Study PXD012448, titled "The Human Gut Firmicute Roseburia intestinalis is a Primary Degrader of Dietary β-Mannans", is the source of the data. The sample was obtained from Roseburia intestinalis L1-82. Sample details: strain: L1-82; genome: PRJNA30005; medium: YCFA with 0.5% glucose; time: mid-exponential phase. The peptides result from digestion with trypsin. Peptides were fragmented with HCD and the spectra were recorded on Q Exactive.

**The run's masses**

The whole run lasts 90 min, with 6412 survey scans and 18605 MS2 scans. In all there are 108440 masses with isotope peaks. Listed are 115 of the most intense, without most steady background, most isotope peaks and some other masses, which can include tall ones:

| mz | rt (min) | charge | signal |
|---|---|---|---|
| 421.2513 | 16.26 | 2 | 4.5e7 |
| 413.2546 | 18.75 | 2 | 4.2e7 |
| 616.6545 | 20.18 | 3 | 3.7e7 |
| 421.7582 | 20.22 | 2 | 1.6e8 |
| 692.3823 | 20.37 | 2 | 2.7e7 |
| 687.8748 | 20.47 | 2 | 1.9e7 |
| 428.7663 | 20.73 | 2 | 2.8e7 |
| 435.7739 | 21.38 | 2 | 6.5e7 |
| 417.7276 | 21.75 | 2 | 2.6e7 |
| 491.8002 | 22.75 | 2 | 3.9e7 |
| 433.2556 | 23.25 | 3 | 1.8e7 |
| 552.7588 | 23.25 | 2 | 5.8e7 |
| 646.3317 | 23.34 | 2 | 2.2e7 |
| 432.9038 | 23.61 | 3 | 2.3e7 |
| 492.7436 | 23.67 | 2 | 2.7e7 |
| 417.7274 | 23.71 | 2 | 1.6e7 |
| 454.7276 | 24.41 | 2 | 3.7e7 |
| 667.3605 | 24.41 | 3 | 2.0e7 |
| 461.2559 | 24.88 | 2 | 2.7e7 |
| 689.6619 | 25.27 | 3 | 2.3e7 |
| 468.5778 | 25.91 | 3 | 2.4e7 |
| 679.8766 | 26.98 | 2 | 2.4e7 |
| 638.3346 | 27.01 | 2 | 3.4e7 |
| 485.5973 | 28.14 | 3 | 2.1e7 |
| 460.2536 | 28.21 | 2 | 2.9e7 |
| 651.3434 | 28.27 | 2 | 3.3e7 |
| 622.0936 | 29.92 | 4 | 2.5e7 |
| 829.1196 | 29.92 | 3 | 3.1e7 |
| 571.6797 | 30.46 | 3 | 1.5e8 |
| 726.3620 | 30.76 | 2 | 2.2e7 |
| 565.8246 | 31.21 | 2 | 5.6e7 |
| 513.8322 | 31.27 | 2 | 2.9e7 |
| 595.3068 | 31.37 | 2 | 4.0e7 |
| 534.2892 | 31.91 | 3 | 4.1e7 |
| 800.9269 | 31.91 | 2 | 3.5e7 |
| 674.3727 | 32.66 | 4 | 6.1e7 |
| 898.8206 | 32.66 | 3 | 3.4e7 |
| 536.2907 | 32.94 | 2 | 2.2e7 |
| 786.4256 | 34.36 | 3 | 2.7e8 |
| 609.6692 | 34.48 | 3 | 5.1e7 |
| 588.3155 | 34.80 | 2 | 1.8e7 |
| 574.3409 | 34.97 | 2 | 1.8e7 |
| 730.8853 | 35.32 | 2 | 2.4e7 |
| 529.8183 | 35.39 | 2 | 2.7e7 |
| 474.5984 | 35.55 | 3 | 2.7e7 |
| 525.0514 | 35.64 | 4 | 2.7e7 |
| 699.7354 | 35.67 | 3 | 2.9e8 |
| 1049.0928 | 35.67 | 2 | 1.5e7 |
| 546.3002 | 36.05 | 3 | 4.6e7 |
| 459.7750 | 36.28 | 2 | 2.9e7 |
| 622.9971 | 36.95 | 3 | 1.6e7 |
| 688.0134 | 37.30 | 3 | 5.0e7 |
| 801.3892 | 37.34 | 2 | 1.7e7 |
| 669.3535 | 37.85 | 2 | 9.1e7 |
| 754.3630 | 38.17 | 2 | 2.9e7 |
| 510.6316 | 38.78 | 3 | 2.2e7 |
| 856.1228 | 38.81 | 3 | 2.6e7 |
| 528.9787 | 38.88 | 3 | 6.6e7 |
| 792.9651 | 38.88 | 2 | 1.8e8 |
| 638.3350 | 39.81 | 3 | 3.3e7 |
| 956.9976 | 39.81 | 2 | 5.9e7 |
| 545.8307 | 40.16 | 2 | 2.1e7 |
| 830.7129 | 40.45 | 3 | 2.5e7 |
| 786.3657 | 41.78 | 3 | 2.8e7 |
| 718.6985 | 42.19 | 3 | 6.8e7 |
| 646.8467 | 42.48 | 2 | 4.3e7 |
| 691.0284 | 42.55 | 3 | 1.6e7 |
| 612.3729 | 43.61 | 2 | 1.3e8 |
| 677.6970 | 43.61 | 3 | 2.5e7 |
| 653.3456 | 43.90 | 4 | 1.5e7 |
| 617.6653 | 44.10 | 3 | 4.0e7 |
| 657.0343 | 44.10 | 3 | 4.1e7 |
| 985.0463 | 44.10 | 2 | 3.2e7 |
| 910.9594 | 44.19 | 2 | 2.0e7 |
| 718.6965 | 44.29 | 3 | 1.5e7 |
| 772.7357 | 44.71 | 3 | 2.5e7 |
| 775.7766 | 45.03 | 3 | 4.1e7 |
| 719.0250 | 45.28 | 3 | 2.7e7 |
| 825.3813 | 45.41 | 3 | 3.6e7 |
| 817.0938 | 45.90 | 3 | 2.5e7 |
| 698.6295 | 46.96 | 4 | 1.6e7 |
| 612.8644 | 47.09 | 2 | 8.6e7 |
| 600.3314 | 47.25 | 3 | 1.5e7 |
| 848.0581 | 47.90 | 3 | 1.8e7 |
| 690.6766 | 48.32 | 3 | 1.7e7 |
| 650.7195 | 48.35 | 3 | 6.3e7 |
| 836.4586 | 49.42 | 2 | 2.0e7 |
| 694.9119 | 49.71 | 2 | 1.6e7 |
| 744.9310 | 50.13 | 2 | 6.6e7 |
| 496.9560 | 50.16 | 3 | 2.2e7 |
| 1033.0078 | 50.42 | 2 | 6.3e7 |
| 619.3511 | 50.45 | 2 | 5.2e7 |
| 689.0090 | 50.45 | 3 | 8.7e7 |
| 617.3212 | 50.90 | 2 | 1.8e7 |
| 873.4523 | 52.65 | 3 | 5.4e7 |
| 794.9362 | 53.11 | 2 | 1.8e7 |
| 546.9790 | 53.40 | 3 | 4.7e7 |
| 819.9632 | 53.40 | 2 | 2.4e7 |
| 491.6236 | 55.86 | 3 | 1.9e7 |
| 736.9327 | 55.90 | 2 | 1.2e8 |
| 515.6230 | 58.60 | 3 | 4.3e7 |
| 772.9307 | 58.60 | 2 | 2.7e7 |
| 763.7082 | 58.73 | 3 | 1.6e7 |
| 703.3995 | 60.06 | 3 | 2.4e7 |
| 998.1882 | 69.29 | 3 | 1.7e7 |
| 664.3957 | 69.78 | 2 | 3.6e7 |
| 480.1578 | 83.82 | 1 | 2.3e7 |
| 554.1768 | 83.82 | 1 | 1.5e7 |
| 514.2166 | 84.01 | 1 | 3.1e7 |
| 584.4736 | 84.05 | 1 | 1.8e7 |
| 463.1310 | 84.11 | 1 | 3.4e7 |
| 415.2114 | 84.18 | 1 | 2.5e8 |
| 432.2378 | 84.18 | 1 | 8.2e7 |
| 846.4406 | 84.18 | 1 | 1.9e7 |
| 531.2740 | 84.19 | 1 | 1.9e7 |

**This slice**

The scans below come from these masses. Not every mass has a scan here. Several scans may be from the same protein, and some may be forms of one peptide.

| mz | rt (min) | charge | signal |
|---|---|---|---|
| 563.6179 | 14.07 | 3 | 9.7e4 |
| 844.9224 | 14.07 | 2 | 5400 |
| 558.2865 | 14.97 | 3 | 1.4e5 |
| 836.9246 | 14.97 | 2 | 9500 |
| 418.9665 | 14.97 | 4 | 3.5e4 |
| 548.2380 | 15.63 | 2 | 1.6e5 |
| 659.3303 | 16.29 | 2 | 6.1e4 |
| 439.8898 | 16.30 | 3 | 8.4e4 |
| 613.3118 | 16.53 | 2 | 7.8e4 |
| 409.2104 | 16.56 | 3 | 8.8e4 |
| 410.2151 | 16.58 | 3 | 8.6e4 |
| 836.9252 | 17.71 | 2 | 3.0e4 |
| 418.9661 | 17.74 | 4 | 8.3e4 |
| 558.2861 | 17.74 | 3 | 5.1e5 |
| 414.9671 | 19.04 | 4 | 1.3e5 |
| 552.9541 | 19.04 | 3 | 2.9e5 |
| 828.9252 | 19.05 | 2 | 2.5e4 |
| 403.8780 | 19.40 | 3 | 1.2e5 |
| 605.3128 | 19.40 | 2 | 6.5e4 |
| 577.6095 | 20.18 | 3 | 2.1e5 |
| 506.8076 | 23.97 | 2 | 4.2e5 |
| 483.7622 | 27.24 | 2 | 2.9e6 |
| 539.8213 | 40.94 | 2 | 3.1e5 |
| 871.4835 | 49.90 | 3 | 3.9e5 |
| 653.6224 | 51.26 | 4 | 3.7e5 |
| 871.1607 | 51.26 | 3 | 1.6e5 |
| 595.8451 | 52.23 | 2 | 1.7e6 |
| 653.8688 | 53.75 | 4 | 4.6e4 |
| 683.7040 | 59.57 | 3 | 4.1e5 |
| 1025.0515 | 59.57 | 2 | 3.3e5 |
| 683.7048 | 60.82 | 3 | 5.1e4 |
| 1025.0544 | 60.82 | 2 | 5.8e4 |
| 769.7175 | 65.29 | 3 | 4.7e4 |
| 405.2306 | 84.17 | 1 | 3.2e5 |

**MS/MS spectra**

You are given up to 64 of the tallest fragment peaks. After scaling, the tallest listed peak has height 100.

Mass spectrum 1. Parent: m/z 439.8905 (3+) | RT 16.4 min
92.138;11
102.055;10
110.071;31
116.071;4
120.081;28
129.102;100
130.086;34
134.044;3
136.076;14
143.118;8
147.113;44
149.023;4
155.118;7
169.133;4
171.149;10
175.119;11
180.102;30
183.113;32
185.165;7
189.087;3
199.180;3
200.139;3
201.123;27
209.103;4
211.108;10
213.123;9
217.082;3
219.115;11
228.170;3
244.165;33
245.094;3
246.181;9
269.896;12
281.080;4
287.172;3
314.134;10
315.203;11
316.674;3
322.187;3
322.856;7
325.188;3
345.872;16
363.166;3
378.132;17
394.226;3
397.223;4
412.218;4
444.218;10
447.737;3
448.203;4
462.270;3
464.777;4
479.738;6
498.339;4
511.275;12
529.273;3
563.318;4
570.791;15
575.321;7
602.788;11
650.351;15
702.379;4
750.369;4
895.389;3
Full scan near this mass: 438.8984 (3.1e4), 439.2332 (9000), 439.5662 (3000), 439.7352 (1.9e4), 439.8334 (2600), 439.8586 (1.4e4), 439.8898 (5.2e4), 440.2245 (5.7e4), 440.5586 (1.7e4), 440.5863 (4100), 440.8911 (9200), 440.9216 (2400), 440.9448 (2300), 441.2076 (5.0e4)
Rank 1: IM[Oxidation]VAHDM[Oxidation]ELVK
Confidence: 0.99
Fragment annotation: 147.113 [y1], 246.181 [y2], 750.369 [y6], 444.218 [y7^2], 479.738 [y8^2], 529.273 [y9^2], 602.788 [y10^2], 129.102 [y1-H2O], 130.086 [y1-NH3], 228.170 [y2-H2O], 412.218 [y7-CH4SO^2], 447.737 [y8-CH4SO^2], 570.791 [y10-CH4SO^2], 102.055 [imm E], 110.071 [imm H]

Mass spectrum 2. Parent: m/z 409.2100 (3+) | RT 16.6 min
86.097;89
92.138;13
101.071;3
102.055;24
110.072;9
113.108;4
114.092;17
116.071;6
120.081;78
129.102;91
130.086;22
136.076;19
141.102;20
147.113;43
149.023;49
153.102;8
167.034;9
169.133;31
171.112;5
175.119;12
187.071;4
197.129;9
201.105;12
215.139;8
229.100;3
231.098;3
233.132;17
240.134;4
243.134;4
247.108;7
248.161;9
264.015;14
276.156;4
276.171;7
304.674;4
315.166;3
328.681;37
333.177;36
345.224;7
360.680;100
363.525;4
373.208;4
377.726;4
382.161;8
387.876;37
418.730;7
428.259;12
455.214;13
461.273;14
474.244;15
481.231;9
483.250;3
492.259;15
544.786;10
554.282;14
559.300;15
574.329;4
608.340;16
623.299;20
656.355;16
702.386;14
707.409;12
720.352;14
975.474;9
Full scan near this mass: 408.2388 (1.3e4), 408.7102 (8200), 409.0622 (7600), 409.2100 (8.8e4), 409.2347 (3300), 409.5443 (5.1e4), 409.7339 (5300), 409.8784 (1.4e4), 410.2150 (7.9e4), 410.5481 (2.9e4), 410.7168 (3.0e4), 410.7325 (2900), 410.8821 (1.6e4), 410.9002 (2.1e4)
Rank 1: M[Oxidation]IEEVFKGEK
Confidence: 0.99
Fragment annotation: 147.113 [y1], 276.156 [y2], 333.177 [y3], 461.273 [y4], 608.340 [y5], 304.674 [y5^2], 707.409 [y6], 418.730 [y7^2], 483.250 [y8^2], 129.102 [y1-H2O], 130.086 [y1-NH3], 315.166 [y3-H2O], 474.244 [y8-H2O^2], 197.129 [b2-CH4SO], 455.214 [b4-CH4SO], 554.282 [b5-CH4SO], 233.132 [a2], 387.876 [p-CH4SO^3], 86.097 [imm L/I], 102.055 [imm E], 120.081 [imm F]

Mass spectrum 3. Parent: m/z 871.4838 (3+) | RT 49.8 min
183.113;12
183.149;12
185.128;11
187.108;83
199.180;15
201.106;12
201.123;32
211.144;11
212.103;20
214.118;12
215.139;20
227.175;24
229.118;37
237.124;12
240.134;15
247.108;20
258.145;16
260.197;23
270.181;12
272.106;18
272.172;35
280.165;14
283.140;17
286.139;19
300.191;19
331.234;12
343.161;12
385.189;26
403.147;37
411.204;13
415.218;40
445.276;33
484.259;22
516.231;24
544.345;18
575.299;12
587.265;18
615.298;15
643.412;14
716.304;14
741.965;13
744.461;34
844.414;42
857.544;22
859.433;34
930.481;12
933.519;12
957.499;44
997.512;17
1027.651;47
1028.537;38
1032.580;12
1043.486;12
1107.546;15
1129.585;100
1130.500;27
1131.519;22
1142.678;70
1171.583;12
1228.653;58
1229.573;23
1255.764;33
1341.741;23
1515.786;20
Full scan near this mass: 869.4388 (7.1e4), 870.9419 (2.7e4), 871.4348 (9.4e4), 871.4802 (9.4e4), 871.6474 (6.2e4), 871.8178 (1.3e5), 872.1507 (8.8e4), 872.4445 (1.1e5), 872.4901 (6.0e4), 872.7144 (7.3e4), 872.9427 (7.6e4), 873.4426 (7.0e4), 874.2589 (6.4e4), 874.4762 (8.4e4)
Rank 1: SVIDVEKDEDVKLN[Deamidated]GLITVVNALK
Confidence: 0.99
Fragment annotation: 260.197 [y2], 331.234 [y3], 445.276 [y4], 544.345 [y5], 643.412 [y6], 744.461 [y7], 857.544 [y8], 1027.651 [y10], 1142.678 [y11], 1255.764 [y12], 741.965 [y14^2], 187.108 [b2], 300.191 [b3], 415.218 [b4], 615.298 [b11^2], 286.139 [int LN[Deamidated]G]

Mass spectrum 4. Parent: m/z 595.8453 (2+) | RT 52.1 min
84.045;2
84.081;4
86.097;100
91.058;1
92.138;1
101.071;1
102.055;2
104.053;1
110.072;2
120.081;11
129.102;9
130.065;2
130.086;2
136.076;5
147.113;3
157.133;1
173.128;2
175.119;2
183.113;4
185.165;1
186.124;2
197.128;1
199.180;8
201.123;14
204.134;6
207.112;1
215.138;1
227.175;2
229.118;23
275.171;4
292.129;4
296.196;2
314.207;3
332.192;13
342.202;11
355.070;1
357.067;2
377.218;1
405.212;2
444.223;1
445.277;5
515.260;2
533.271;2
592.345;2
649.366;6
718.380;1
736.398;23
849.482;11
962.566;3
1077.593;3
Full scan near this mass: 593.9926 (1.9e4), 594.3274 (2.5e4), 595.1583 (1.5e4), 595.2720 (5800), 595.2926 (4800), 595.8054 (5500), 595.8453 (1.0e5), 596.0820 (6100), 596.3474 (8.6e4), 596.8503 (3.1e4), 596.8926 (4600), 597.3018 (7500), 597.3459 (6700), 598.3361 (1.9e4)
Rank 1: IDIISGFLGAGK
Confidence: 0.99
Fragment annotation: 147.113 [y1], 204.134 [y2], 275.171 [y3], 332.192 [y4], 445.277 [y5], 592.345 [y6], 649.366 [y7], 736.398 [y8], 849.482 [y9], 962.566 [y10], 1077.593 [y11], 229.118 [b2], 342.202 [b3], 129.102 [y1-H2O], 130.086 [y1-NH3], 186.124 [y2-H2O], 201.123 [a2], 314.207 [a3], 199.180 [int II-CO], 227.175 [int II], 292.129 [int SGF], 405.212 [int ISGF], 84.081 [imm K-NH3], 86.097 [imm L/I], 120.081 [imm F]

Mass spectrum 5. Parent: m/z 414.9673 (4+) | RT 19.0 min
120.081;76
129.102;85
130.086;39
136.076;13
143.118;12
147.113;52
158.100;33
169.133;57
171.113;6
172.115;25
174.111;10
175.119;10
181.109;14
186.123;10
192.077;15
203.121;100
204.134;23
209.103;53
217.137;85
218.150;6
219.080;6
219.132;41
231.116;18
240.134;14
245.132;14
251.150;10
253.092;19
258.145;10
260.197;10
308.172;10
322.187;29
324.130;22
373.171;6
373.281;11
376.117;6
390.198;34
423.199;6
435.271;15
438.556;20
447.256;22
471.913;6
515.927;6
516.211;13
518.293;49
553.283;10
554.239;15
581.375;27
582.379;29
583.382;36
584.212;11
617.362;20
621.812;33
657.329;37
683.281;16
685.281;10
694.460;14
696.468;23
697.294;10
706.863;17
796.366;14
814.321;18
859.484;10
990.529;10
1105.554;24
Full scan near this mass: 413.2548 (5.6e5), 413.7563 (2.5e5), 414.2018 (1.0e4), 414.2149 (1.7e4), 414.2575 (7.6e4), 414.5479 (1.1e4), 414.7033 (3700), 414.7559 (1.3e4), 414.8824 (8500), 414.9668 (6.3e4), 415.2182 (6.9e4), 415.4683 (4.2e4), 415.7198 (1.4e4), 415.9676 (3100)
Rank 1: IMVAHDMELVKNEK
Confidence: 0.99
Fragment annotation: 147.113 [y1], 390.198 [y3], 518.293 [y4], 617.362 [y5], 859.484 [y7], 990.529 [y8], 1105.554 [y9], 553.283 [y9^2], 621.812 [y10^2], 657.329 [y11^2], 438.556 [y11^3], 706.863 [y12^2], 245.132 [b2], 129.102 [y1-H2O], 130.086 [y1-NH3], 258.145 [y2-H2O], 373.171 [y3-NH3], 217.137 [a2], 308.172 [int VAH], 324.130 [int AHD], 376.117 [int DME], 423.199 [int VAHD]

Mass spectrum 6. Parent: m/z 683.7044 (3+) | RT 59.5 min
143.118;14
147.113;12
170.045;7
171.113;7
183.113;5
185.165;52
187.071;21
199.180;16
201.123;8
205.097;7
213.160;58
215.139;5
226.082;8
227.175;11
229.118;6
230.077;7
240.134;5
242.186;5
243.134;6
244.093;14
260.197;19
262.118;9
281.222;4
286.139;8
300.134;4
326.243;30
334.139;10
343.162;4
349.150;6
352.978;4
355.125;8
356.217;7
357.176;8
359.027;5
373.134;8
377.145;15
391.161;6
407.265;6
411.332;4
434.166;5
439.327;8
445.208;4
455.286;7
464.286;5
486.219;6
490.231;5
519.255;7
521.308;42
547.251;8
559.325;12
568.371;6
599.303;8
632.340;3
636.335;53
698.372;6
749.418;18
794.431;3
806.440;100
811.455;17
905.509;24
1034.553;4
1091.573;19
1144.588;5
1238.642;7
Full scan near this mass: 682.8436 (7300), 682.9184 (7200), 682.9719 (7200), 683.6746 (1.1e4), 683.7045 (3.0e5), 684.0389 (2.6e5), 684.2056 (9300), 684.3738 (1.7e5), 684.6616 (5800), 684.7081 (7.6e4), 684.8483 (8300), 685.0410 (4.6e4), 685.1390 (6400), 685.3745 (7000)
Rank 1: IVLIENEFGEVGIDGGFLK
Confidence: 0.99
Fragment annotation: 147.113 [y1], 260.197 [y2], 407.265 [y3], 464.286 [y4], 521.308 [y5], 636.335 [y6], 749.418 [y7], 806.440 [y8], 905.509 [y9], 1034.553 [y10], 1091.573 [y11], 1238.642 [y12], 213.160 [b2], 326.243 [b3], 439.327 [b4], 568.371 [b5], 811.455 [b7], 1144.588 [b10], 242.186 [y2-H2O], 794.431 [b7-NH3], 185.165 [a2], 411.332 [a4], 143.118 [int GI-CO], 171.113 [int GI], 187.071 [int GE], 199.180 [int LI-CO], 201.123 [int EV-CO], 205.097 [int FG], 215.139 [int IE-CO], 226.082 [int EN-H2O], 227.175 [int LI], 229.118 [int EV], 230.077 [int DGG], 243.134 [int IE], 244.093 [int EN], 262.118 [int GGF], 286.139 [int GEV], 334.139 [int EFG], 343.162 [int GEVG], 355.125 [int ENE-H2O], 356.217 [int LIE], 357.176 [int IEN], 373.134 [int ENE], 377.145 [int DGGF], 391.161 [int NEF], 455.286 [int VLIE], 486.219 [int IENE]

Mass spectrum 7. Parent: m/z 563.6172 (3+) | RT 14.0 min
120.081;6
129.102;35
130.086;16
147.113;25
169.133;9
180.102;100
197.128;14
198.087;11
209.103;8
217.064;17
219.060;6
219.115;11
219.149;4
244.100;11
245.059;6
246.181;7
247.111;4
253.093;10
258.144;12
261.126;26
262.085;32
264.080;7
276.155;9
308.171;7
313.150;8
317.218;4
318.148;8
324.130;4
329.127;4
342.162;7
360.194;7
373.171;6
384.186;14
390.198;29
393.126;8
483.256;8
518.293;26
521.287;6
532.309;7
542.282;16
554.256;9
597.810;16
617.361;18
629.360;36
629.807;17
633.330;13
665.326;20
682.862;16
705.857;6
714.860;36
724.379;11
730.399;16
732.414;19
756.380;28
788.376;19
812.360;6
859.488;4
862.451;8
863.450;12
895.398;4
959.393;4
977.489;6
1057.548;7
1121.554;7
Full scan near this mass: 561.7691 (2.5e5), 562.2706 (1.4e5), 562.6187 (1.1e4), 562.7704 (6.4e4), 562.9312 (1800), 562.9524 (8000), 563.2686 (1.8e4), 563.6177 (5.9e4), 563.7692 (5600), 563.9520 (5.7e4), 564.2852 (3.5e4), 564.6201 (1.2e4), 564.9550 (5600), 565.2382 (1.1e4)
Relative to scan 5, this peptide measures about 31.99 Da heavier. Recurring here: scan 5's y1, y3, y4, y5 and y7.
Rank 1: IM[Oxidation]VAHDM[Oxidation]ELVKNEK
Confidence: 0.99
Fragment annotation: 147.113 [y1], 276.155 [y2], 390.198 [y3], 518.293 [y4], 617.361 [y5], 859.488 [y7], 1121.554 [y9], 629.807 [y10^2], 665.326 [y11^2], 714.860 [y12^2], 788.376 [y13^2], 261.126 [b2], 360.194 [b3], 342.162 [b6^2], 959.393 [b8], 129.102 [y1-H2O], 130.086 [y1-NH3], 258.144 [y2-H2O], 373.171 [y3-NH3], 1057.548 [y9-CH4SO], 597.810 [y10-CH4SO^2], 633.330 [y11-CH4SO^2], 682.862 [y12-CH4SO^2], 705.857 [y12-H2O^2], 756.380 [y13-CH4SO^2], 197.128 [b2-CH4SO], 895.398 [b8-CH4SO], 542.282 [p-CH4SO^3], 308.171 [int VAH], 318.148 [int M[Oxidation]VA], 324.130 [int AHD]

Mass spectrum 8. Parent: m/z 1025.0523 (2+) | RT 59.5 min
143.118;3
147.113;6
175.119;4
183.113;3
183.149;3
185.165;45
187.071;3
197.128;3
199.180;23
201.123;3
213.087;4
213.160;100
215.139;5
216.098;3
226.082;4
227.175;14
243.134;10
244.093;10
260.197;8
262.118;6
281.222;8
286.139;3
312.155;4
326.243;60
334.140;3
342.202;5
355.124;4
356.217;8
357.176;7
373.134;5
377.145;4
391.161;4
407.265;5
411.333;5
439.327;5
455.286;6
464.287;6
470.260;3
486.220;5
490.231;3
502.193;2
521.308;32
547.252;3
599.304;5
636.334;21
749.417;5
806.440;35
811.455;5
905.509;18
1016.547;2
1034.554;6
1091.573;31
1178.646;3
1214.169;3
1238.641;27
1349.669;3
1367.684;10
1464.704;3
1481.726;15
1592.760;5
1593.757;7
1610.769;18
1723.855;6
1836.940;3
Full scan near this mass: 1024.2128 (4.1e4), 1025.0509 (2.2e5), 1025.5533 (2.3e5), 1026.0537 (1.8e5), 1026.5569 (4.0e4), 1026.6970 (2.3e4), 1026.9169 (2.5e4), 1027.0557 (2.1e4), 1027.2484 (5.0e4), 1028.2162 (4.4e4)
Same neutral mass as scan 6, in a different charge state and at about the same time. Shared peaks include that scan's y5, y6, y7, y8, y9, y10, y11 and y12.
Rank 1: IVLIENEFGEVGIDGGFLK
Confidence: 0.99
Fragment annotation: 147.113 [y1], 260.197 [y2], 407.265 [y3], 464.287 [y4], 521.308 [y5], 636.334 [y6], 749.417 [y7], 806.440 [y8], 905.509 [y9], 1034.554 [y10], 1091.573 [y11], 1238.641 [y12], 1367.684 [y13], 1481.726 [y14], 1610.769 [y15], 1723.855 [y16], 1836.940 [y17], 213.160 [b2], 326.243 [b3], 439.327 [b4], 811.455 [b7], 1349.669 [y13-H2O], 1464.704 [y14-NH3], 1592.760 [y15-H2O], 185.165 [a2], 411.333 [a4], 187.071 [int GE], 199.180 [int LI-CO], 215.139 [int IE-CO], 216.098 [int EN-CO], 226.082 [int EN-H2O], 227.175 [int LI], 243.134 [int IE], 244.093 [int EN], 262.118 [int GGF], 286.139 [int GEV], 334.140 [int EFG], 355.124 [int ENE-H2O], 356.217 [int LIE], 357.176 [int IEN], 373.134 [int ENE], 377.145 [int DGGF], 391.161 [int NEF], 455.286 [int VLIE], 470.260 [int LIEN], 486.220 [int IENE], 1593.757 [y15-H2O 13C]

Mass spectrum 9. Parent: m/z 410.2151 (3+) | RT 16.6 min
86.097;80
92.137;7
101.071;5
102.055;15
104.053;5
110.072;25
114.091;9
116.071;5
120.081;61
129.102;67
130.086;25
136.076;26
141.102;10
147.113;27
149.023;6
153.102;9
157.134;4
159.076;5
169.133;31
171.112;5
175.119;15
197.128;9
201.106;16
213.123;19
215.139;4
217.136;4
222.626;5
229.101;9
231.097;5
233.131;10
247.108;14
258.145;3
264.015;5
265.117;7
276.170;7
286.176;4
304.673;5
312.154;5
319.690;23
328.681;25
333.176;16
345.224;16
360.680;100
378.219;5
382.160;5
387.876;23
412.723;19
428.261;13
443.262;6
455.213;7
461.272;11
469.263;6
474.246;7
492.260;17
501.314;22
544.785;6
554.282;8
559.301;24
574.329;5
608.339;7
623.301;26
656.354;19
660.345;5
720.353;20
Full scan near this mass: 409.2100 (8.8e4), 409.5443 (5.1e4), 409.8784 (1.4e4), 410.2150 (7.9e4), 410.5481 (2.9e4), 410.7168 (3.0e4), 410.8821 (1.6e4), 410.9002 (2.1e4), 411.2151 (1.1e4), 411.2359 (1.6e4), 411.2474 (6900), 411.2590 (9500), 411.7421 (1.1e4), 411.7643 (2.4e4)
Rank 1: M[Oxidation]IEEVFKGEK as its M+3 isotope
Confidence: 0.65
Fragment annotation: 147.113 [y1], 333.176 [y3], 461.272 [y4], 608.339 [y5], 304.673 [y5^2], 129.102 [y1-H2O], 130.086 [y1-NH3], 258.145 [y2-H2O], 443.262 [y4-H2O], 222.626 [y4-NH3^2], 474.246 [y8-H2O^2], 197.128 [b2-CH4SO], 455.213 [b4-CH4SO], 554.282 [b5-CH4SO], 233.131 [a2], 387.876 [p-CH4SO^3], 86.097 [imm L/I], 102.055 [imm E], 104.053 [imm M], 120.081 [imm F]

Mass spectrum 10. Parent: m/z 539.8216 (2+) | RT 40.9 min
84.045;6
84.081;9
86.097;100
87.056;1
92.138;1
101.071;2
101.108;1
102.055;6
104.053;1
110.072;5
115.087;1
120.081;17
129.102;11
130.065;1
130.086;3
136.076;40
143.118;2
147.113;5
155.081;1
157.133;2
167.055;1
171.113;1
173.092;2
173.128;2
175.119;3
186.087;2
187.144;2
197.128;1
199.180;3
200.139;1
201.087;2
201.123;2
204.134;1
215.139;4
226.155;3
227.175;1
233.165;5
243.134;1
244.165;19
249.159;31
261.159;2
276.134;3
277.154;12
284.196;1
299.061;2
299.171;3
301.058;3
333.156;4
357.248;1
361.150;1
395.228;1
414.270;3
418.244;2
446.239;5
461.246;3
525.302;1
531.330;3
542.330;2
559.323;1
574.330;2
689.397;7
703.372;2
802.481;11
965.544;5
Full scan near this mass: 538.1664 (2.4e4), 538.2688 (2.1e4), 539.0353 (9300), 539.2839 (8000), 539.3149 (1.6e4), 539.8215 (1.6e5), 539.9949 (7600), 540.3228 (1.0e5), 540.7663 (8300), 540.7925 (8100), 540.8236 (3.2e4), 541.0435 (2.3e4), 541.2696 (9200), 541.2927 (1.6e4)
Rank 1: IYLFQGLPK
Confidence: 0.99
Fragment annotation: 147.113 [y1], 244.165 [y2], 357.248 [y3], 414.270 [y4], 542.330 [y5], 689.397 [y6], 802.481 [y7], 965.544 [y8], 277.154 [b2], 129.102 [y1-H2O], 130.086 [y1-NH3], 226.155 [y2-H2O], 525.302 [y5-NH3], 249.159 [a2], 143.118 [int GL-CO], 171.113 [int GL], 186.087 [int QG], 233.165 [int LF-CO], 261.159 [int LF], 276.134 [int FQ], 299.171 [int QGL], 333.156 [int FQG], 446.239 [int LFQG], 84.045 [imm Q-NH3], 84.081 [imm K-NH3], 86.097 [imm L/I], 101.071 [imm Q], 101.108 [imm K], 120.081 [imm F], 136.076 [imm Y]

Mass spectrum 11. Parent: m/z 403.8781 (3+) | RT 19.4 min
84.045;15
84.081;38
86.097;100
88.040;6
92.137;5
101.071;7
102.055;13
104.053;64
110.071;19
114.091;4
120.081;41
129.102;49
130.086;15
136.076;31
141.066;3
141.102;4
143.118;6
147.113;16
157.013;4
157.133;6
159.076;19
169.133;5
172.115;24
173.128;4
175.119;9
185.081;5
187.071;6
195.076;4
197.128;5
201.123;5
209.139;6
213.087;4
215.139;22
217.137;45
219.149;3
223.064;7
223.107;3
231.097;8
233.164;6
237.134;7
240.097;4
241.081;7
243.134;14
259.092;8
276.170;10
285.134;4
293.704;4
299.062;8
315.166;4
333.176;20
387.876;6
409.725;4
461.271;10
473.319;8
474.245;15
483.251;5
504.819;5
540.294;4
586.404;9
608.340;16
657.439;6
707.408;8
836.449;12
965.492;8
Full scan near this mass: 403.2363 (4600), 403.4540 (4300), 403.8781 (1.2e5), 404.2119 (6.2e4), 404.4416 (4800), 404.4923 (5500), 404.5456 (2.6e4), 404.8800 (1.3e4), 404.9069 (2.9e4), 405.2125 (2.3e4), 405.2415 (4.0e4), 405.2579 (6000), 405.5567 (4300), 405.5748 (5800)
Against scan 2, the neutral mass is about 16.00 Da lighter. The peaks in common include that scan's y1, y3, y4, y5, y6 and y8^2.
Rank 1: MIEEVFKGEK
Confidence: 0.99
Fragment annotation: 147.113 [y1], 333.176 [y3], 461.271 [y4], 608.340 [y5], 707.408 [y6], 836.449 [y7], 965.492 [y8], 483.251 [y8^2], 129.102 [y1-H2O], 130.086 [y1-NH3], 315.166 [y3-H2O], 409.725 [y7-H2O^2], 474.245 [y8-H2O^2], 217.137 [a2], 159.076 [int GE-CO], 187.071 [int GE], 215.139 [int IE-CO], 231.097 [int EE-CO], 241.081 [int EE-H2O], 243.134 [int IE], 259.092 [int EE], 276.170 [int FK], 84.045 [imm E-H2O], 84.081 [imm K-NH3], 86.097 [imm L/I], 102.055 [imm E], 104.053 [imm M], 120.081 [imm F]

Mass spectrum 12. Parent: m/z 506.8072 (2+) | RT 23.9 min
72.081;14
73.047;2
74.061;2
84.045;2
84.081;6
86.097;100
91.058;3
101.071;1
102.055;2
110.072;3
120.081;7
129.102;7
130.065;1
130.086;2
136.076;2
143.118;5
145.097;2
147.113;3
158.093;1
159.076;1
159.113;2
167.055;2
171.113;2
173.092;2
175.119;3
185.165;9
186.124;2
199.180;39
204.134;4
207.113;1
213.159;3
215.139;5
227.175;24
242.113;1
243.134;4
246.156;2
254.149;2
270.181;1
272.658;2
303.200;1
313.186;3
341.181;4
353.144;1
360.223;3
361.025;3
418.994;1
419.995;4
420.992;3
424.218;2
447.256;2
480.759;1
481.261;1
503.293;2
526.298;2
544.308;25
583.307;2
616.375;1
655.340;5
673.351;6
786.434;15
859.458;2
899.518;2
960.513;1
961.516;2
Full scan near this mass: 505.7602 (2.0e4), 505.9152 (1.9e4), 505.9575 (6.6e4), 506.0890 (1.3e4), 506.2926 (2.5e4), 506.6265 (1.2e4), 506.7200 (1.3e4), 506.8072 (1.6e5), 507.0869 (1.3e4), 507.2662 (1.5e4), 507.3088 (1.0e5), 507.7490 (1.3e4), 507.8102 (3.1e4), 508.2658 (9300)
Rank 1: ILIEPSGVGK
Confidence: 0.99
Fragment annotation: 147.113 [y1], 204.134 [y2], 303.200 [y3], 360.223 [y4], 447.256 [y5], 544.308 [y6], 272.658 [y6^2], 673.351 [y7], 786.434 [y8], 899.518 [y9], 227.175 [b2], 129.102 [y1-H2O], 130.086 [y1-NH3], 186.124 [y2-H2O], 526.298 [y6-H2O], 655.340 [y7-H2O], 199.180 [a2], 215.139 [int IE-CO], 242.113 [int PSG], 243.134 [int IE], 341.181 [int PSGV], 72.081 [imm V], 84.045 [imm E-H2O], 84.081 [imm K-NH3], 86.097 [imm L/I], 102.055 [imm E]

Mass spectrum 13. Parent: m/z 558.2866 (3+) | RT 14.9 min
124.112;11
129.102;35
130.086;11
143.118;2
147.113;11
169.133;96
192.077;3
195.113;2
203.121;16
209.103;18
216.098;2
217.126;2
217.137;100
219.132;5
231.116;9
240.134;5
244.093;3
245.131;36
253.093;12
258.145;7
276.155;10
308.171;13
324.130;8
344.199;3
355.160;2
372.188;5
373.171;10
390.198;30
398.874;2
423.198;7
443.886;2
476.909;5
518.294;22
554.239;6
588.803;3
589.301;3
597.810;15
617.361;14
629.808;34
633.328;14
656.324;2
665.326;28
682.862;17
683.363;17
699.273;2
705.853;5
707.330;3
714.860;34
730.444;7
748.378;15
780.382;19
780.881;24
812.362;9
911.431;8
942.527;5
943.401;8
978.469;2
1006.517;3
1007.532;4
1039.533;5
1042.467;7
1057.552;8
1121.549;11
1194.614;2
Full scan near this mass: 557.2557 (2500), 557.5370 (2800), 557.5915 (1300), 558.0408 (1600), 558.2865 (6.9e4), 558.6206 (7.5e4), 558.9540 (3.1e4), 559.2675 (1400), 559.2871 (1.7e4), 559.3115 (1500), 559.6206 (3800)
Compared with scan 7, the neutral mass is about 15.99 Da lighter. Recurring here: that scan's y2, y3, y4, y5, y9, y10^2, y11^2 and y12^2. Shifted by that mass, divided by the ion's charge: that scan's b2 to 245.131, b3 to 344.199, b8 to 943.401, y13^2 to 780.382.
Rank 1: IMVAHDM[Oxidation]ELVKNEK
Confidence: 0.99
Fragment annotation: 147.113 [y1], 276.155 [y2], 390.198 [y3], 518.294 [y4], 617.361 [y5], 730.444 [y6], 1006.517 [y8], 1121.549 [y9], 629.808 [y10^2], 665.326 [y11^2], 443.886 [y11^3], 714.860 [y12^2], 476.909 [y12^3], 780.382 [y13^2], 245.131 [b2], 344.199 [b3], 943.401 [b8], 129.102 [y1-H2O], 130.086 [y1-NH3], 258.145 [y2-H2O], 372.188 [y3-H2O], 373.171 [y3-NH3], 942.527 [y8-CH4SO], 1057.552 [y9-CH4SO], 1194.614 [y10-CH4SO], 597.810 [y10-CH4SO^2], 656.324 [y11-H2O^2], 682.862 [y12-CH4SO^2], 705.853 [y12-H2O^2], 748.378 [y13-CH4SO^2], 633.328 [b11-H2O^2], 217.137 [a2], 203.121 [int MV-CO], 209.103 [int AH], 216.098 [int NE-CO], 231.116 [int MV], 244.093 [int NE], 253.093 [int HD], 308.171 [int VAH], 324.130 [int AHD], 423.198 [int VAHD], 683.363 [y12-CH4SO^2 13C], 780.881 [y13^2 13C]

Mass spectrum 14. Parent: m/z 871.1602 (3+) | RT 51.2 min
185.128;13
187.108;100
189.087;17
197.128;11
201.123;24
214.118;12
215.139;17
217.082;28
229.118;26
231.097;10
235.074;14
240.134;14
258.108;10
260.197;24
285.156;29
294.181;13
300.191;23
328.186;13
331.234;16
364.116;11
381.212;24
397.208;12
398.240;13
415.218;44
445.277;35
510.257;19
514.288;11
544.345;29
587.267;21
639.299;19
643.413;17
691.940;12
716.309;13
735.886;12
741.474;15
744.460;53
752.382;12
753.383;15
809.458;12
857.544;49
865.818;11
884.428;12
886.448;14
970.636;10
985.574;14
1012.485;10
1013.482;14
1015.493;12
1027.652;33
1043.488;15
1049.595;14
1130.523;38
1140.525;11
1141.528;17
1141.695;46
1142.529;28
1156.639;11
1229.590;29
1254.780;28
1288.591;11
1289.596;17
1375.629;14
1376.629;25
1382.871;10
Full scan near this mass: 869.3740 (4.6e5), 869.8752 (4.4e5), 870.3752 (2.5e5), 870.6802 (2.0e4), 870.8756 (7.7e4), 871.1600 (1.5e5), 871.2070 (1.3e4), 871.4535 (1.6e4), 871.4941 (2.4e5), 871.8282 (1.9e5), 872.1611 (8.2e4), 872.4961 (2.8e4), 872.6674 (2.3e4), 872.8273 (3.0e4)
Relative to scan 3, this peptide measures about 0.97 Da lighter. The peaks in common include that scan's y2, y3, y4, y5, y6, y7, y8 and y10. Moved by the same mass, divided by the ion's charge: scan 3's y11 to 1141.695, y12 to 1254.780, y14^2 to 741.474.
Rank 1: SVIDVEKDEDVKLNGLITVVNALK
Confidence: 0.99
Fragment annotation: 260.197 [y2], 331.234 [y3], 445.277 [y4], 544.345 [y5], 643.413 [y6], 744.460 [y7], 857.544 [y8], 970.636 [y9], 1027.652 [y10], 1141.695 [y11], 1254.780 [y12], 1382.871 [y13], 691.940 [y13^2], 741.474 [y14^2], 1049.595 [y19^2], 1156.639 [y21^2], 187.108 [b2], 300.191 [b3], 415.218 [b4], 514.288 [b5], 886.448 [b8], 1015.493 [b9], 1130.523 [b10], 1229.590 [b11], 735.886 [b13^2], 397.208 [b4-H2O], 185.128 [int AL], 197.128 [int IT-H2O], 201.123 [int TV], 214.118 [int VN], 215.139 [int IT], 229.118 [int ID], 285.156 [int LNG], 328.186 [int VID], 398.240 [int LNGL]

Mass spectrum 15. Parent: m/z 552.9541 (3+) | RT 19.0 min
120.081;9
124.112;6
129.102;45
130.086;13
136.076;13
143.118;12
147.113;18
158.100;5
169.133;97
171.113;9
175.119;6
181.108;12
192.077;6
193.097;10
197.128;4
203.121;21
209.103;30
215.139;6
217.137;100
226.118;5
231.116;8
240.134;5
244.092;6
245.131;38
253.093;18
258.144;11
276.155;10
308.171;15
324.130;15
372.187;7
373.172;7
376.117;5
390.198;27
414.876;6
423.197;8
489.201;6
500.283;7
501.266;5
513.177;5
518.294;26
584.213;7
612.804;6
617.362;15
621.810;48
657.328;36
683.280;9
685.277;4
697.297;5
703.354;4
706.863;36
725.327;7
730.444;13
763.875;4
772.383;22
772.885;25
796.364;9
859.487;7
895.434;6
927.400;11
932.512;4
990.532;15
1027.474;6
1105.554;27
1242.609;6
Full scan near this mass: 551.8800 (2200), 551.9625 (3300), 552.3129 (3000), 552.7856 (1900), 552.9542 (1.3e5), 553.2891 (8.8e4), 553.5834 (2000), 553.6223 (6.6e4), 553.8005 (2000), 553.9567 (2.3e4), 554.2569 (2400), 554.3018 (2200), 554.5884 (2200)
Same neutral mass as scan 5, at another charge and at about the same time. Shared peaks include scan 5's y4, y5, y7, y8, y9, y10^2, y11^2 and y12^2.
Rank 1: IMVAHDMELVKNEK
Confidence: 0.99
Fragment annotation: 147.113 [y1], 276.155 [y2], 390.198 [y3], 518.294 [y4], 617.362 [y5], 730.444 [y6], 859.487 [y7], 990.532 [y8], 1105.554 [y9], 1242.609 [y10], 621.810 [y10^2], 657.328 [y11^2], 706.863 [y12^2], 772.383 [y13^2], 245.131 [b2], 927.400 [b8], 129.102 [y1-H2O], 130.086 [y1-NH3], 258.144 [y2-H2O], 372.187 [y3-H2O], 373.172 [y3-NH3], 500.283 [y4-H2O], 501.266 [y4-NH3], 612.804 [y10-H2O^2], 763.875 [y13-NH3^2], 217.137 [a2], 143.118 [int VA-CO], 171.113 [int VA], 181.108 [int AH-CO], 203.121 [int MV-CO], 209.103 [int AH], 231.116 [int MV], 244.092 [int NE], 253.093 [int HD], 308.171 [int VAH], 324.130 [int AHD], 376.117 [int DME], 423.197 [int VAHD], 489.201 [int DMEL], 513.177 [int HDME], 772.885 [y13^2 13C]

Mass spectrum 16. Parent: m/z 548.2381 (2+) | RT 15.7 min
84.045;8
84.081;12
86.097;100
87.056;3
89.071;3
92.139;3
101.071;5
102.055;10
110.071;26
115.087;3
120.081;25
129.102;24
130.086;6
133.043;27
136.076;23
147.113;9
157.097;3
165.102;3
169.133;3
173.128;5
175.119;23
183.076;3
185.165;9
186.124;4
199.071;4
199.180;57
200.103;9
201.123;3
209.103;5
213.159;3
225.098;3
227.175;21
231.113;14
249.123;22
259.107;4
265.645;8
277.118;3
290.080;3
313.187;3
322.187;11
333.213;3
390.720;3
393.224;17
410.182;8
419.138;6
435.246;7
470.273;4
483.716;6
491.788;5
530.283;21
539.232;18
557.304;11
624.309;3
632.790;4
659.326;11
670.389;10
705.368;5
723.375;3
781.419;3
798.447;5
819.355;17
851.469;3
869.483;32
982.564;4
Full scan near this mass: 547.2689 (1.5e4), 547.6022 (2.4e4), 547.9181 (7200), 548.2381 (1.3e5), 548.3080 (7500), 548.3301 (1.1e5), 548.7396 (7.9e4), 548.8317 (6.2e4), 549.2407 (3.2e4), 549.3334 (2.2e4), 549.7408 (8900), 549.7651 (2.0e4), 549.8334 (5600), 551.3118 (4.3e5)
Rank 1: EFC[Carbamidomethyl]EHAFR
Confidence: 0.99
Fragment annotation: 175.119 [y1], 322.187 [y2], 393.224 [y3], 530.283 [y4], 265.645 [y4^2], 659.326 [y5], 819.355 [y6], 410.182 [y6^2], 483.716 [y7^2], 277.118 [b2], 259.107 [b2-H2O], 419.138 [b3-H2O], 102.055 [a1], 249.123 [a2], 539.232 [p-H2O^2], 84.045 [imm E-H2O], 110.071 [imm H], 120.081 [imm F], 133.043 [imm C(cam)]
Likely also present: IIAQISHSVK (2+), giving 147.113 [y1], 227.175 [b2], 333.213 [y3], 470.273 [y4], 557.304 [y5], 670.389 [y6], 798.447 [y7], 869.483 [y8], 982.564 [y9]

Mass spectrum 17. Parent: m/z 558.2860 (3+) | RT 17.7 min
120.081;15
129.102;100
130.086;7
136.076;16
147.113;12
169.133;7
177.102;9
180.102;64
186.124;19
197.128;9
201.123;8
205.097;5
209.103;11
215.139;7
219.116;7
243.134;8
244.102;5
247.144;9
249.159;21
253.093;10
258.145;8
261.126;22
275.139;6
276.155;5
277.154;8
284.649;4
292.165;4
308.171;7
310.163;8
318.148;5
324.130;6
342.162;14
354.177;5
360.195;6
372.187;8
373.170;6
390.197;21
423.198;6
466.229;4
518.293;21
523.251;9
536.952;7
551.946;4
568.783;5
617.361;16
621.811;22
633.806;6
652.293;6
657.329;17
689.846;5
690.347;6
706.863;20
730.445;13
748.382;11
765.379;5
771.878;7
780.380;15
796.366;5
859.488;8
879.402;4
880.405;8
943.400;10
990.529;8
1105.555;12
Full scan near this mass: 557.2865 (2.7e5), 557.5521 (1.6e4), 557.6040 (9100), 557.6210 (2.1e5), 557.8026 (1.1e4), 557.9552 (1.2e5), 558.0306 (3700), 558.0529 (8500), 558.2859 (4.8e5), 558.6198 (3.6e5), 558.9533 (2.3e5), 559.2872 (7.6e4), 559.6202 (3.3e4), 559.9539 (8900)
Same precursor as scan 13, but 3 min later. A modification may sit on another residue here, which would move the fragments between the two sites. The peaks in common include scan 13's b8, y1, y2, y3, y4, y5, y6 and y13^2.
Rank 1: IM[Oxidation]VAHDMELVKNEK
Confidence: 0.99
Fragment annotation: 147.113 [y1], 276.155 [y2], 390.197 [y3], 518.293 [y4], 617.361 [y5], 730.445 [y6], 859.488 [y7], 990.529 [y8], 1105.555 [y9], 621.811 [y10^2], 657.329 [y11^2], 706.863 [y12^2], 780.380 [y13^2], 261.126 [b2], 360.195 [b3], 284.649 [b5^2], 342.162 [b6^2], 943.400 [b8], 129.102 [y1-H2O], 130.086 [y1-NH3], 258.145 [y2-H2O], 372.187 [y3-H2O], 373.170 [y3-NH3], 748.382 [y13-CH4SO^2], 197.128 [b2-CH4SO], 879.402 [b8-CH4SO], 690.347 [b12-H2O^2], 536.952 [p-CH4SO^3], 308.171 [int VAH], 318.148 [int M[Oxidation]VA], 324.130 [int AHD], 423.198 [int VAHD]

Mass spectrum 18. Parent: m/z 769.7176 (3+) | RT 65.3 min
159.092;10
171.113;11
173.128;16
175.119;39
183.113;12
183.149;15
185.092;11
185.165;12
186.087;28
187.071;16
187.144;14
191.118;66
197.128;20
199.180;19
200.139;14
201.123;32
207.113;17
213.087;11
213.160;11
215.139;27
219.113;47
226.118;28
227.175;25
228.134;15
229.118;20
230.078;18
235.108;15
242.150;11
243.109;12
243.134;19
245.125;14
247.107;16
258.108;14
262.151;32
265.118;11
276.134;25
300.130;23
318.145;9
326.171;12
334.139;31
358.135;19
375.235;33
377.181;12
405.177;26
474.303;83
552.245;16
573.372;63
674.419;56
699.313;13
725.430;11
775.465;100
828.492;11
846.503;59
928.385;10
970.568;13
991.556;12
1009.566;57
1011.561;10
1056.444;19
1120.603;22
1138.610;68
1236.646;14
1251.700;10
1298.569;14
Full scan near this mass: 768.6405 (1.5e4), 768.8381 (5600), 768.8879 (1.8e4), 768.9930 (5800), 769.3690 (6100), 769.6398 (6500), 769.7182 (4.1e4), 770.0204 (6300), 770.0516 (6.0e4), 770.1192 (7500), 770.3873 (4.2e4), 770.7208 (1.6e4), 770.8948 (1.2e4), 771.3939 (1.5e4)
Rank 1: AFGEFFNN[Deamidated]QIEYATTVVLSR
Confidence: 0.60
Could also be: AFGEFFN[Deamidated]NQIEYATTVVLSR (0.40)
Fragment annotation, assuming the first: 175.119 [y1], 262.151 [y2], 375.235 [y3], 474.303 [y4], 573.372 [y5], 674.419 [y6], 775.465 [y7], 846.503 [y8], 1009.566 [y9], 1138.610 [y10], 1251.700 [y11], 219.113 [b2], 276.134 [b3], 405.177 [b4], 552.245 [b5], 699.313 [b6], 928.385 [b8], 1056.444 [b9], 1298.569 [b11], 245.125 [y2-NH3], 828.492 [y8-H2O], 991.556 [y9-H2O], 1120.603 [y10-H2O], 191.118 [a2], 377.181 [a4], 173.128 [int TV-CO], 183.113 [int TV-H2O], 185.165 [int VL-CO], 187.071 [int GE], 201.123 [int TV], 207.113 [int YA-CO], 213.160 [int VL], 215.139 [int IE-CO], 230.078 [int NN[Deamidated]], 235.108 [int YA], 242.150 [int QI], 243.134 [int IE], 334.139 [int FGE], 358.135 [int NN[Deamidated]Q]

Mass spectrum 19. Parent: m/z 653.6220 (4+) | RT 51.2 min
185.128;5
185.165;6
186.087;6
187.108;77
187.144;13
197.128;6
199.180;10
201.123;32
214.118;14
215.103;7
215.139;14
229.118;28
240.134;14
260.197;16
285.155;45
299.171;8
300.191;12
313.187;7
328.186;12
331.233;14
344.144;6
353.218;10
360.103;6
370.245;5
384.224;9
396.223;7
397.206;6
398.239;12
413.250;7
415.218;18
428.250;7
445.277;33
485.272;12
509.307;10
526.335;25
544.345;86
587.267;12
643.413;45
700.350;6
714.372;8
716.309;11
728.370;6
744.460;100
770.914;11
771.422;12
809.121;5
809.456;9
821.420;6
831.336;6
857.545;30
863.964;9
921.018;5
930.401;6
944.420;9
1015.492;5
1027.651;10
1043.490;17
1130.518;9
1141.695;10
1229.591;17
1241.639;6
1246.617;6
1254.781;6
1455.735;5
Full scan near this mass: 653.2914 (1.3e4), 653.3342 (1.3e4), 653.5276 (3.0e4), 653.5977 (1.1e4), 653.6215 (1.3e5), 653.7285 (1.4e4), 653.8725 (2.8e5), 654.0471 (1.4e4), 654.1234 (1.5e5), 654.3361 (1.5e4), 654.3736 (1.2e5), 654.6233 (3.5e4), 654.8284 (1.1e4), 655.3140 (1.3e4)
Same neutral mass as scan 14, at another charge and at about the same time. Shared peaks include scan 14's y4, y5, y6, y7, y8, y10, y11 and y12.
Rank 1: SVIDVEKDEDVKLNGLITVVNALK
Confidence: 0.99
Fragment annotation: 260.197 [y2], 331.233 [y3], 445.277 [y4], 544.345 [y5], 643.413 [y6], 744.460 [y7], 857.545 [y8], 1027.651 [y10], 1141.695 [y11], 1254.781 [y12], 921.018 [y17^2], 809.121 [y22^3], 187.108 [b2], 300.191 [b3], 415.218 [b4], 771.422 [b7], 1015.492 [b9], 1130.518 [b10], 1229.591 [b11], 821.420 [b15^2], 428.250 [y4-NH3], 397.206 [b4-H2O], 185.128 [int AL], 186.087 [int NA], 187.144 [int IT-CO], 197.128 [int IT-H2O], 201.123 [int TV], 214.118 [int VN], 215.103 [int DV], 215.139 [int IT], 229.118 [int ID], 285.155 [int LNG], 299.171 [int NAL], 313.187 [int VVN], 328.186 [int VID], 344.144 [int DVE], 360.103 [int DED], 384.224 [int VVNA], 398.239 [int LNGL], 413.250 [int KLNG], 809.456 [y22^3 13C]

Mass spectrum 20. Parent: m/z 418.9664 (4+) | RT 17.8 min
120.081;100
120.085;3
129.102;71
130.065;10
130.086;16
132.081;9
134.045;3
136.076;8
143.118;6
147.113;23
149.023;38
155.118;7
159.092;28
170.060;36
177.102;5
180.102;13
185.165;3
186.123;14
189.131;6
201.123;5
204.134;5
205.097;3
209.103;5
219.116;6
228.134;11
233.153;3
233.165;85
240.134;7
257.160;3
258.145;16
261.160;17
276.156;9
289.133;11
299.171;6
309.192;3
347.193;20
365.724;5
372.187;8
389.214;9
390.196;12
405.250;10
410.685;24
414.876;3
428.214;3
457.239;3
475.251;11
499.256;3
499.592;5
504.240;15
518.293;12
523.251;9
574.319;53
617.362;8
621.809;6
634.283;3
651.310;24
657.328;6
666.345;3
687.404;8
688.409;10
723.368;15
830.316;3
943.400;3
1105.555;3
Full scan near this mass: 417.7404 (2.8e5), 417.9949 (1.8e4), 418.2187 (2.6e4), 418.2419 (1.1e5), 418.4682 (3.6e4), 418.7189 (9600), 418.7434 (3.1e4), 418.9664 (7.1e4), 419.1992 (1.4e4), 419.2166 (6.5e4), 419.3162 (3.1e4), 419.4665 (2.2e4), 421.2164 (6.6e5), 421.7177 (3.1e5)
Same neutral mass as scan 17, in a different charge state and at about the same time. Shared peaks include scan 17's y1, y2, y3, y4, y5, y9, y10^2 and y11^2.
Rank 1: IM[Oxidation]VAHDMELVKNEK
Confidence: 0.90
Fragment annotation: 147.113 [y1], 276.156 [y2], 390.196 [y3], 518.293 [y4], 617.362 [y5], 365.724 [y6^2], 1105.555 [y9], 621.809 [y10^2], 414.876 [y10^3], 657.328 [y11^2], 943.400 [b8], 129.102 [y1-H2O], 130.086 [y1-NH3], 258.145 [y2-H2O], 372.187 [y3-H2O]

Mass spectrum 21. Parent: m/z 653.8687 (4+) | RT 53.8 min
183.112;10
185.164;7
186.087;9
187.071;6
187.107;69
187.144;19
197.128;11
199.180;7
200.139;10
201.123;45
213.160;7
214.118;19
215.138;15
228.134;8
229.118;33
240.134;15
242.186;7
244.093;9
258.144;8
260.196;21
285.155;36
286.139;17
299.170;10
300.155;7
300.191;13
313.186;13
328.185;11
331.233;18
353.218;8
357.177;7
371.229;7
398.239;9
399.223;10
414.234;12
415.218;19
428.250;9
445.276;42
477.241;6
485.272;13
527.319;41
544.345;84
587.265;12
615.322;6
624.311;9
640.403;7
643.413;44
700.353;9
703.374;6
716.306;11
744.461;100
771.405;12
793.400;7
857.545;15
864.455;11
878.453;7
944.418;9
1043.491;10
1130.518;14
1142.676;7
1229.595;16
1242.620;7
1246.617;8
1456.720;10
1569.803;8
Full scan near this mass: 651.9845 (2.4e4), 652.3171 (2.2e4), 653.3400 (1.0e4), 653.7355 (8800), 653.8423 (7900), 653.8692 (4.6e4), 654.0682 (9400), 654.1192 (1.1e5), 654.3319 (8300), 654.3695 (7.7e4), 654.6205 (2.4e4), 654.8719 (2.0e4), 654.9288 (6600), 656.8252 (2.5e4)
The same neutral mass as scan 3, at another charge, but 4 min later. Shared peaks include scan 3's y2, y3, y4, y5, y6, y7, y8 and y11.
Rank 1: SVIDVEKDEDVKLN[Deamidated]GLITVVNALK
Confidence: 0.98
Fragment annotation: 260.196 [y2], 331.233 [y3], 445.276 [y4], 544.345 [y5], 643.413 [y6], 744.461 [y7], 857.545 [y8], 1142.676 [y11], 187.107 [b2], 300.191 [b3], 415.218 [b4], 1130.518 [b10], 1229.595 [b11], 793.400 [b14^2], 878.453 [b16^2], 242.186 [y2-H2O], 428.250 [y4-NH3], 527.319 [y5-NH3], 183.112 [int TV-H2O], 185.164 [int VI-CO], 186.087 [int NA], 187.144 [int IT-CO], 197.128 [int IT-H2O], 201.123 [int TV], 213.160 [int VI], 214.118 [int VN], 215.138 [int IT], 229.118 [int ID], 240.134 [int EK-H2O], 258.144 [int EK], 285.155 [int VNA], 286.139 [int LN[Deamidated]G], 299.170 [int NAL], 313.186 [int VVN], 328.185 [int VID], 398.239 [int VNAL], 399.223 [int LN[Deamidated]GL], 414.234 [int KLN[Deamidated]G]

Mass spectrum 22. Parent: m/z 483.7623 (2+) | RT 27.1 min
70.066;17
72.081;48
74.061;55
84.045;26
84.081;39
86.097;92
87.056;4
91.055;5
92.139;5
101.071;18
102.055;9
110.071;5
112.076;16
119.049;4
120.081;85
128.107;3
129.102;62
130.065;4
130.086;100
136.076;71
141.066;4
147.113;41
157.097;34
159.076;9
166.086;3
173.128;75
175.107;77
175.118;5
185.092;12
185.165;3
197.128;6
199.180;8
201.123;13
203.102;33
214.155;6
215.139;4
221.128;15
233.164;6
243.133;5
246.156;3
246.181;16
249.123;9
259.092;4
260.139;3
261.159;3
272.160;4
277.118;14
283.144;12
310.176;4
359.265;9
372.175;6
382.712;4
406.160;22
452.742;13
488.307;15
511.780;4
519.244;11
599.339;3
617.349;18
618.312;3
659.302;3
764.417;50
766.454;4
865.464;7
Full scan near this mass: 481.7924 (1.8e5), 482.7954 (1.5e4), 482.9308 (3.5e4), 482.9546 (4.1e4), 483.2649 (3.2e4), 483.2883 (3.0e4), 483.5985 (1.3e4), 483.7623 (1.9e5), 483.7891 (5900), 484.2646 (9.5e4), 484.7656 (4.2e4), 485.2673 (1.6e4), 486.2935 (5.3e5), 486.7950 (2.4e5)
Rank 1: TTFEELVK
Confidence: 0.99
Fragment annotation: 147.113 [y1], 246.181 [y2], 359.265 [y3], 488.307 [y4], 617.349 [y5], 764.417 [y6], 382.712 [y6^2], 865.464 [y7], 203.102 [b2], 129.102 [y1-H2O], 130.086 [y1-NH3], 599.339 [y5-H2O], 185.092 [b2-H2O], 74.061 [a1], 175.107 [a2], 215.139 [int EL-CO], 221.128 [int TF-CO], 243.133 [int EL], 249.123 [int TF], 259.092 [int EE], 277.118 [int FE], 372.175 [int EEL], 406.160 [int FEE], 519.244 [int FEEL], 72.081 [imm V], 84.045 [imm E-H2O], 84.081 [imm K-NH3], 86.097 [imm L/I], 102.055 [imm E], 120.081 [imm F]

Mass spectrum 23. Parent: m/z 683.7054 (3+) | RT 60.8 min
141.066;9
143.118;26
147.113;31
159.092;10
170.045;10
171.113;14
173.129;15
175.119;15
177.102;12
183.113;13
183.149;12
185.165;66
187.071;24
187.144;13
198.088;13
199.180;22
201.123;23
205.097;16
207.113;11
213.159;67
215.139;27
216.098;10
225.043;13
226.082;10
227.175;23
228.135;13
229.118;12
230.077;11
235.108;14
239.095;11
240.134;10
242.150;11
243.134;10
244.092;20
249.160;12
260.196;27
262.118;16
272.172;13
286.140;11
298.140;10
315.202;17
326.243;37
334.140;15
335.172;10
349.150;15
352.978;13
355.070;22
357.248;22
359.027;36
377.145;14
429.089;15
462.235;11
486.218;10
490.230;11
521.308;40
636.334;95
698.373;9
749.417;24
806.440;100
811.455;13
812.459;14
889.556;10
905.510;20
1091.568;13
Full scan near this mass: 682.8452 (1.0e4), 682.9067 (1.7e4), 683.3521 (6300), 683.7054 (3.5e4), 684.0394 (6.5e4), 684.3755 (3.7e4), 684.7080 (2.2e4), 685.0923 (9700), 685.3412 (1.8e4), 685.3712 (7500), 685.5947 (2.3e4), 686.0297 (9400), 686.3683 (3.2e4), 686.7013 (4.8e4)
Same precursor as scan 6. Shared peaks include scan 6's y1, y2, y5, y6, y7, y8, y9 and y11.
Rank 1: IVLIENEFGEVGIDGGFLK
Confidence: 0.99
Fragment annotation: 147.113 [y1], 260.196 [y2], 521.308 [y5], 636.334 [y6], 749.417 [y7], 806.440 [y8], 905.510 [y9], 1091.568 [y11], 213.159 [b2], 326.243 [b3], 811.455 [b7], 185.165 [a2], 143.118 [int GI-CO], 171.113 [int GI], 177.102 [int FG-CO], 187.071 [int GE], 199.180 [int LI-CO], 201.123 [int EV-CO], 205.097 [int FG], 215.139 [int IE-CO], 216.098 [int EN-CO], 226.082 [int EN-H2O], 227.175 [int LI], 229.118 [int EV], 230.077 [int DGG], 243.134 [int IE], 244.092 [int EN], 262.118 [int GGF], 286.140 [int GEV], 334.140 [int EFG], 377.145 [int DGGF], 486.218 [int IENE], 812.459 [b7 13C]

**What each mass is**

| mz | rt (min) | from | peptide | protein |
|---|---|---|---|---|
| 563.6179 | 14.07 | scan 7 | IM[Oxidation]VAHDM[Oxidation]ELVKNEK | gmd |
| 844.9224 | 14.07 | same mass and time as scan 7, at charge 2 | IM[Oxidation]VAHDM[Oxidation]ELVKNEK | gmd |
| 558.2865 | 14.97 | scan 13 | IMVAHDM[Oxidation]ELVKNEK | gmd |
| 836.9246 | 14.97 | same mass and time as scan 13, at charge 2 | IMVAHDM[Oxidation]ELVKNEK | gmd |
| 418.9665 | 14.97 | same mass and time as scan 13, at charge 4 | IMVAHDM[Oxidation]ELVKNEK | gmd |
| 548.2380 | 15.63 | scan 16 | EFC[Carbamidomethyl]EHAFR | gmd |
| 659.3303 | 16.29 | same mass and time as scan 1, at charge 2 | IM[Oxidation]VAHDM[Oxidation]ELVK | gmd |
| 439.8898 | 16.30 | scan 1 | IM[Oxidation]VAHDM[Oxidation]ELVK | gmd |
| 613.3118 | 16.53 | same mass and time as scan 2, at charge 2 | M[Oxidation]IEEVFKGEK | Zinc-binding GTPase YeiR (A0AAQ2UBZ6) |
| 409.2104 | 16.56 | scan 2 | M[Oxidation]IEEVFKGEK | Zinc-binding GTPase YeiR (A0AAQ2UBZ6) |
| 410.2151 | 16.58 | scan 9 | M[Oxidation]IEEVFKGEK as its M+3 isotope (uncertain) | Zinc-binding GTPase YeiR (A0AAQ2UBZ6), if the peptide is right |
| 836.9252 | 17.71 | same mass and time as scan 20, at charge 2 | IM[Oxidation]VAHDMELVKNEK | gmd |
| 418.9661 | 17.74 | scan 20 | IM[Oxidation]VAHDMELVKNEK | gmd |
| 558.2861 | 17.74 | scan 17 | IM[Oxidation]VAHDMELVKNEK | gmd |
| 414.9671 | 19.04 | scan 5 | IMVAHDMELVKNEK | gmd |
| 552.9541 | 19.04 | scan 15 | IMVAHDMELVKNEK | gmd |
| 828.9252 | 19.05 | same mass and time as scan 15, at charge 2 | IMVAHDMELVKNEK | gmd |
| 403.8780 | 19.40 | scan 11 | MIEEVFKGEK | Zinc-binding GTPase YeiR (A0AAQ2UBZ6) |
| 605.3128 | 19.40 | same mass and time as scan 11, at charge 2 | MIEEVFKGEK | Zinc-binding GTPase YeiR (A0AAQ2UBZ6) |
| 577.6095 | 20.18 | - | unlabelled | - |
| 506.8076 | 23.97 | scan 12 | ILIEPSGVGK | Zinc-binding GTPase YeiR (A0AAQ2UBZ6) |
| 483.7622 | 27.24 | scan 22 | TTFEELVK | gmd |
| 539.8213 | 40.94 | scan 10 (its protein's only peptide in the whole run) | IYLFQGLPK | rsmE (rests on one peptide) |
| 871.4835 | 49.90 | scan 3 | SVIDVEKDEDVKLN[Deamidated]GLITVVNALK | Zinc-binding GTPase YeiR (A0AAQ2UBZ6) |
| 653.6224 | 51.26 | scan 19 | SVIDVEKDEDVKLNGLITVVNALK | Zinc-binding GTPase YeiR (A0AAQ2UBZ6) |
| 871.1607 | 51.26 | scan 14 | SVIDVEKDEDVKLNGLITVVNALK | Zinc-binding GTPase YeiR (A0AAQ2UBZ6) |
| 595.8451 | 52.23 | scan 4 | IDIISGFLGAGK | Zinc-binding GTPase YeiR (A0AAQ2UBZ6) |
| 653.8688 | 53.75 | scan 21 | SVIDVEKDEDVKLN[Deamidated]GLITVVNALK | Zinc-binding GTPase YeiR (A0AAQ2UBZ6) |
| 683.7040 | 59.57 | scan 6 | IVLIENEFGEVGIDGGFLK | Zinc-binding GTPase YeiR (A0AAQ2UBZ6) |
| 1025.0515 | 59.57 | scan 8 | IVLIENEFGEVGIDGGFLK | Zinc-binding GTPase YeiR (A0AAQ2UBZ6) |
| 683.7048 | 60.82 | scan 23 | IVLIENEFGEVGIDGGFLK | Zinc-binding GTPase YeiR (A0AAQ2UBZ6) |
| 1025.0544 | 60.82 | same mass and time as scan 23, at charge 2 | IVLIENEFGEVGIDGGFLK | Zinc-binding GTPase YeiR (A0AAQ2UBZ6) |
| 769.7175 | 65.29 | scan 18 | AFGEFFNN[Deamidated]QIEYATTVVLSR (site uncertain) | Zinc-binding GTPase YeiR (A0AAQ2UBZ6) |
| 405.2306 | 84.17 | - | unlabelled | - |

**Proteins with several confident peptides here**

- Scans 1, 5, 7, 13, 15, 16, 17, 20 and 22: 4 peptides of GDP-mannose 4,6-dehydratase (gmd, C7G787). These scans cover residues 256-263 and 323-344 of its 344 residues.
- Scans 2, 3, 4, 6, 8, 11, 12, 14, 18, 19, 21 and 23: 6 peptides of Zinc-binding GTPase YeiR (yeiR_2, A0AAQ2UBZ6). These scans cover residues 4-15, 22-50, 88-97, 104-127 and 134-153 of its 388 residues. Scan 9 may belong here too.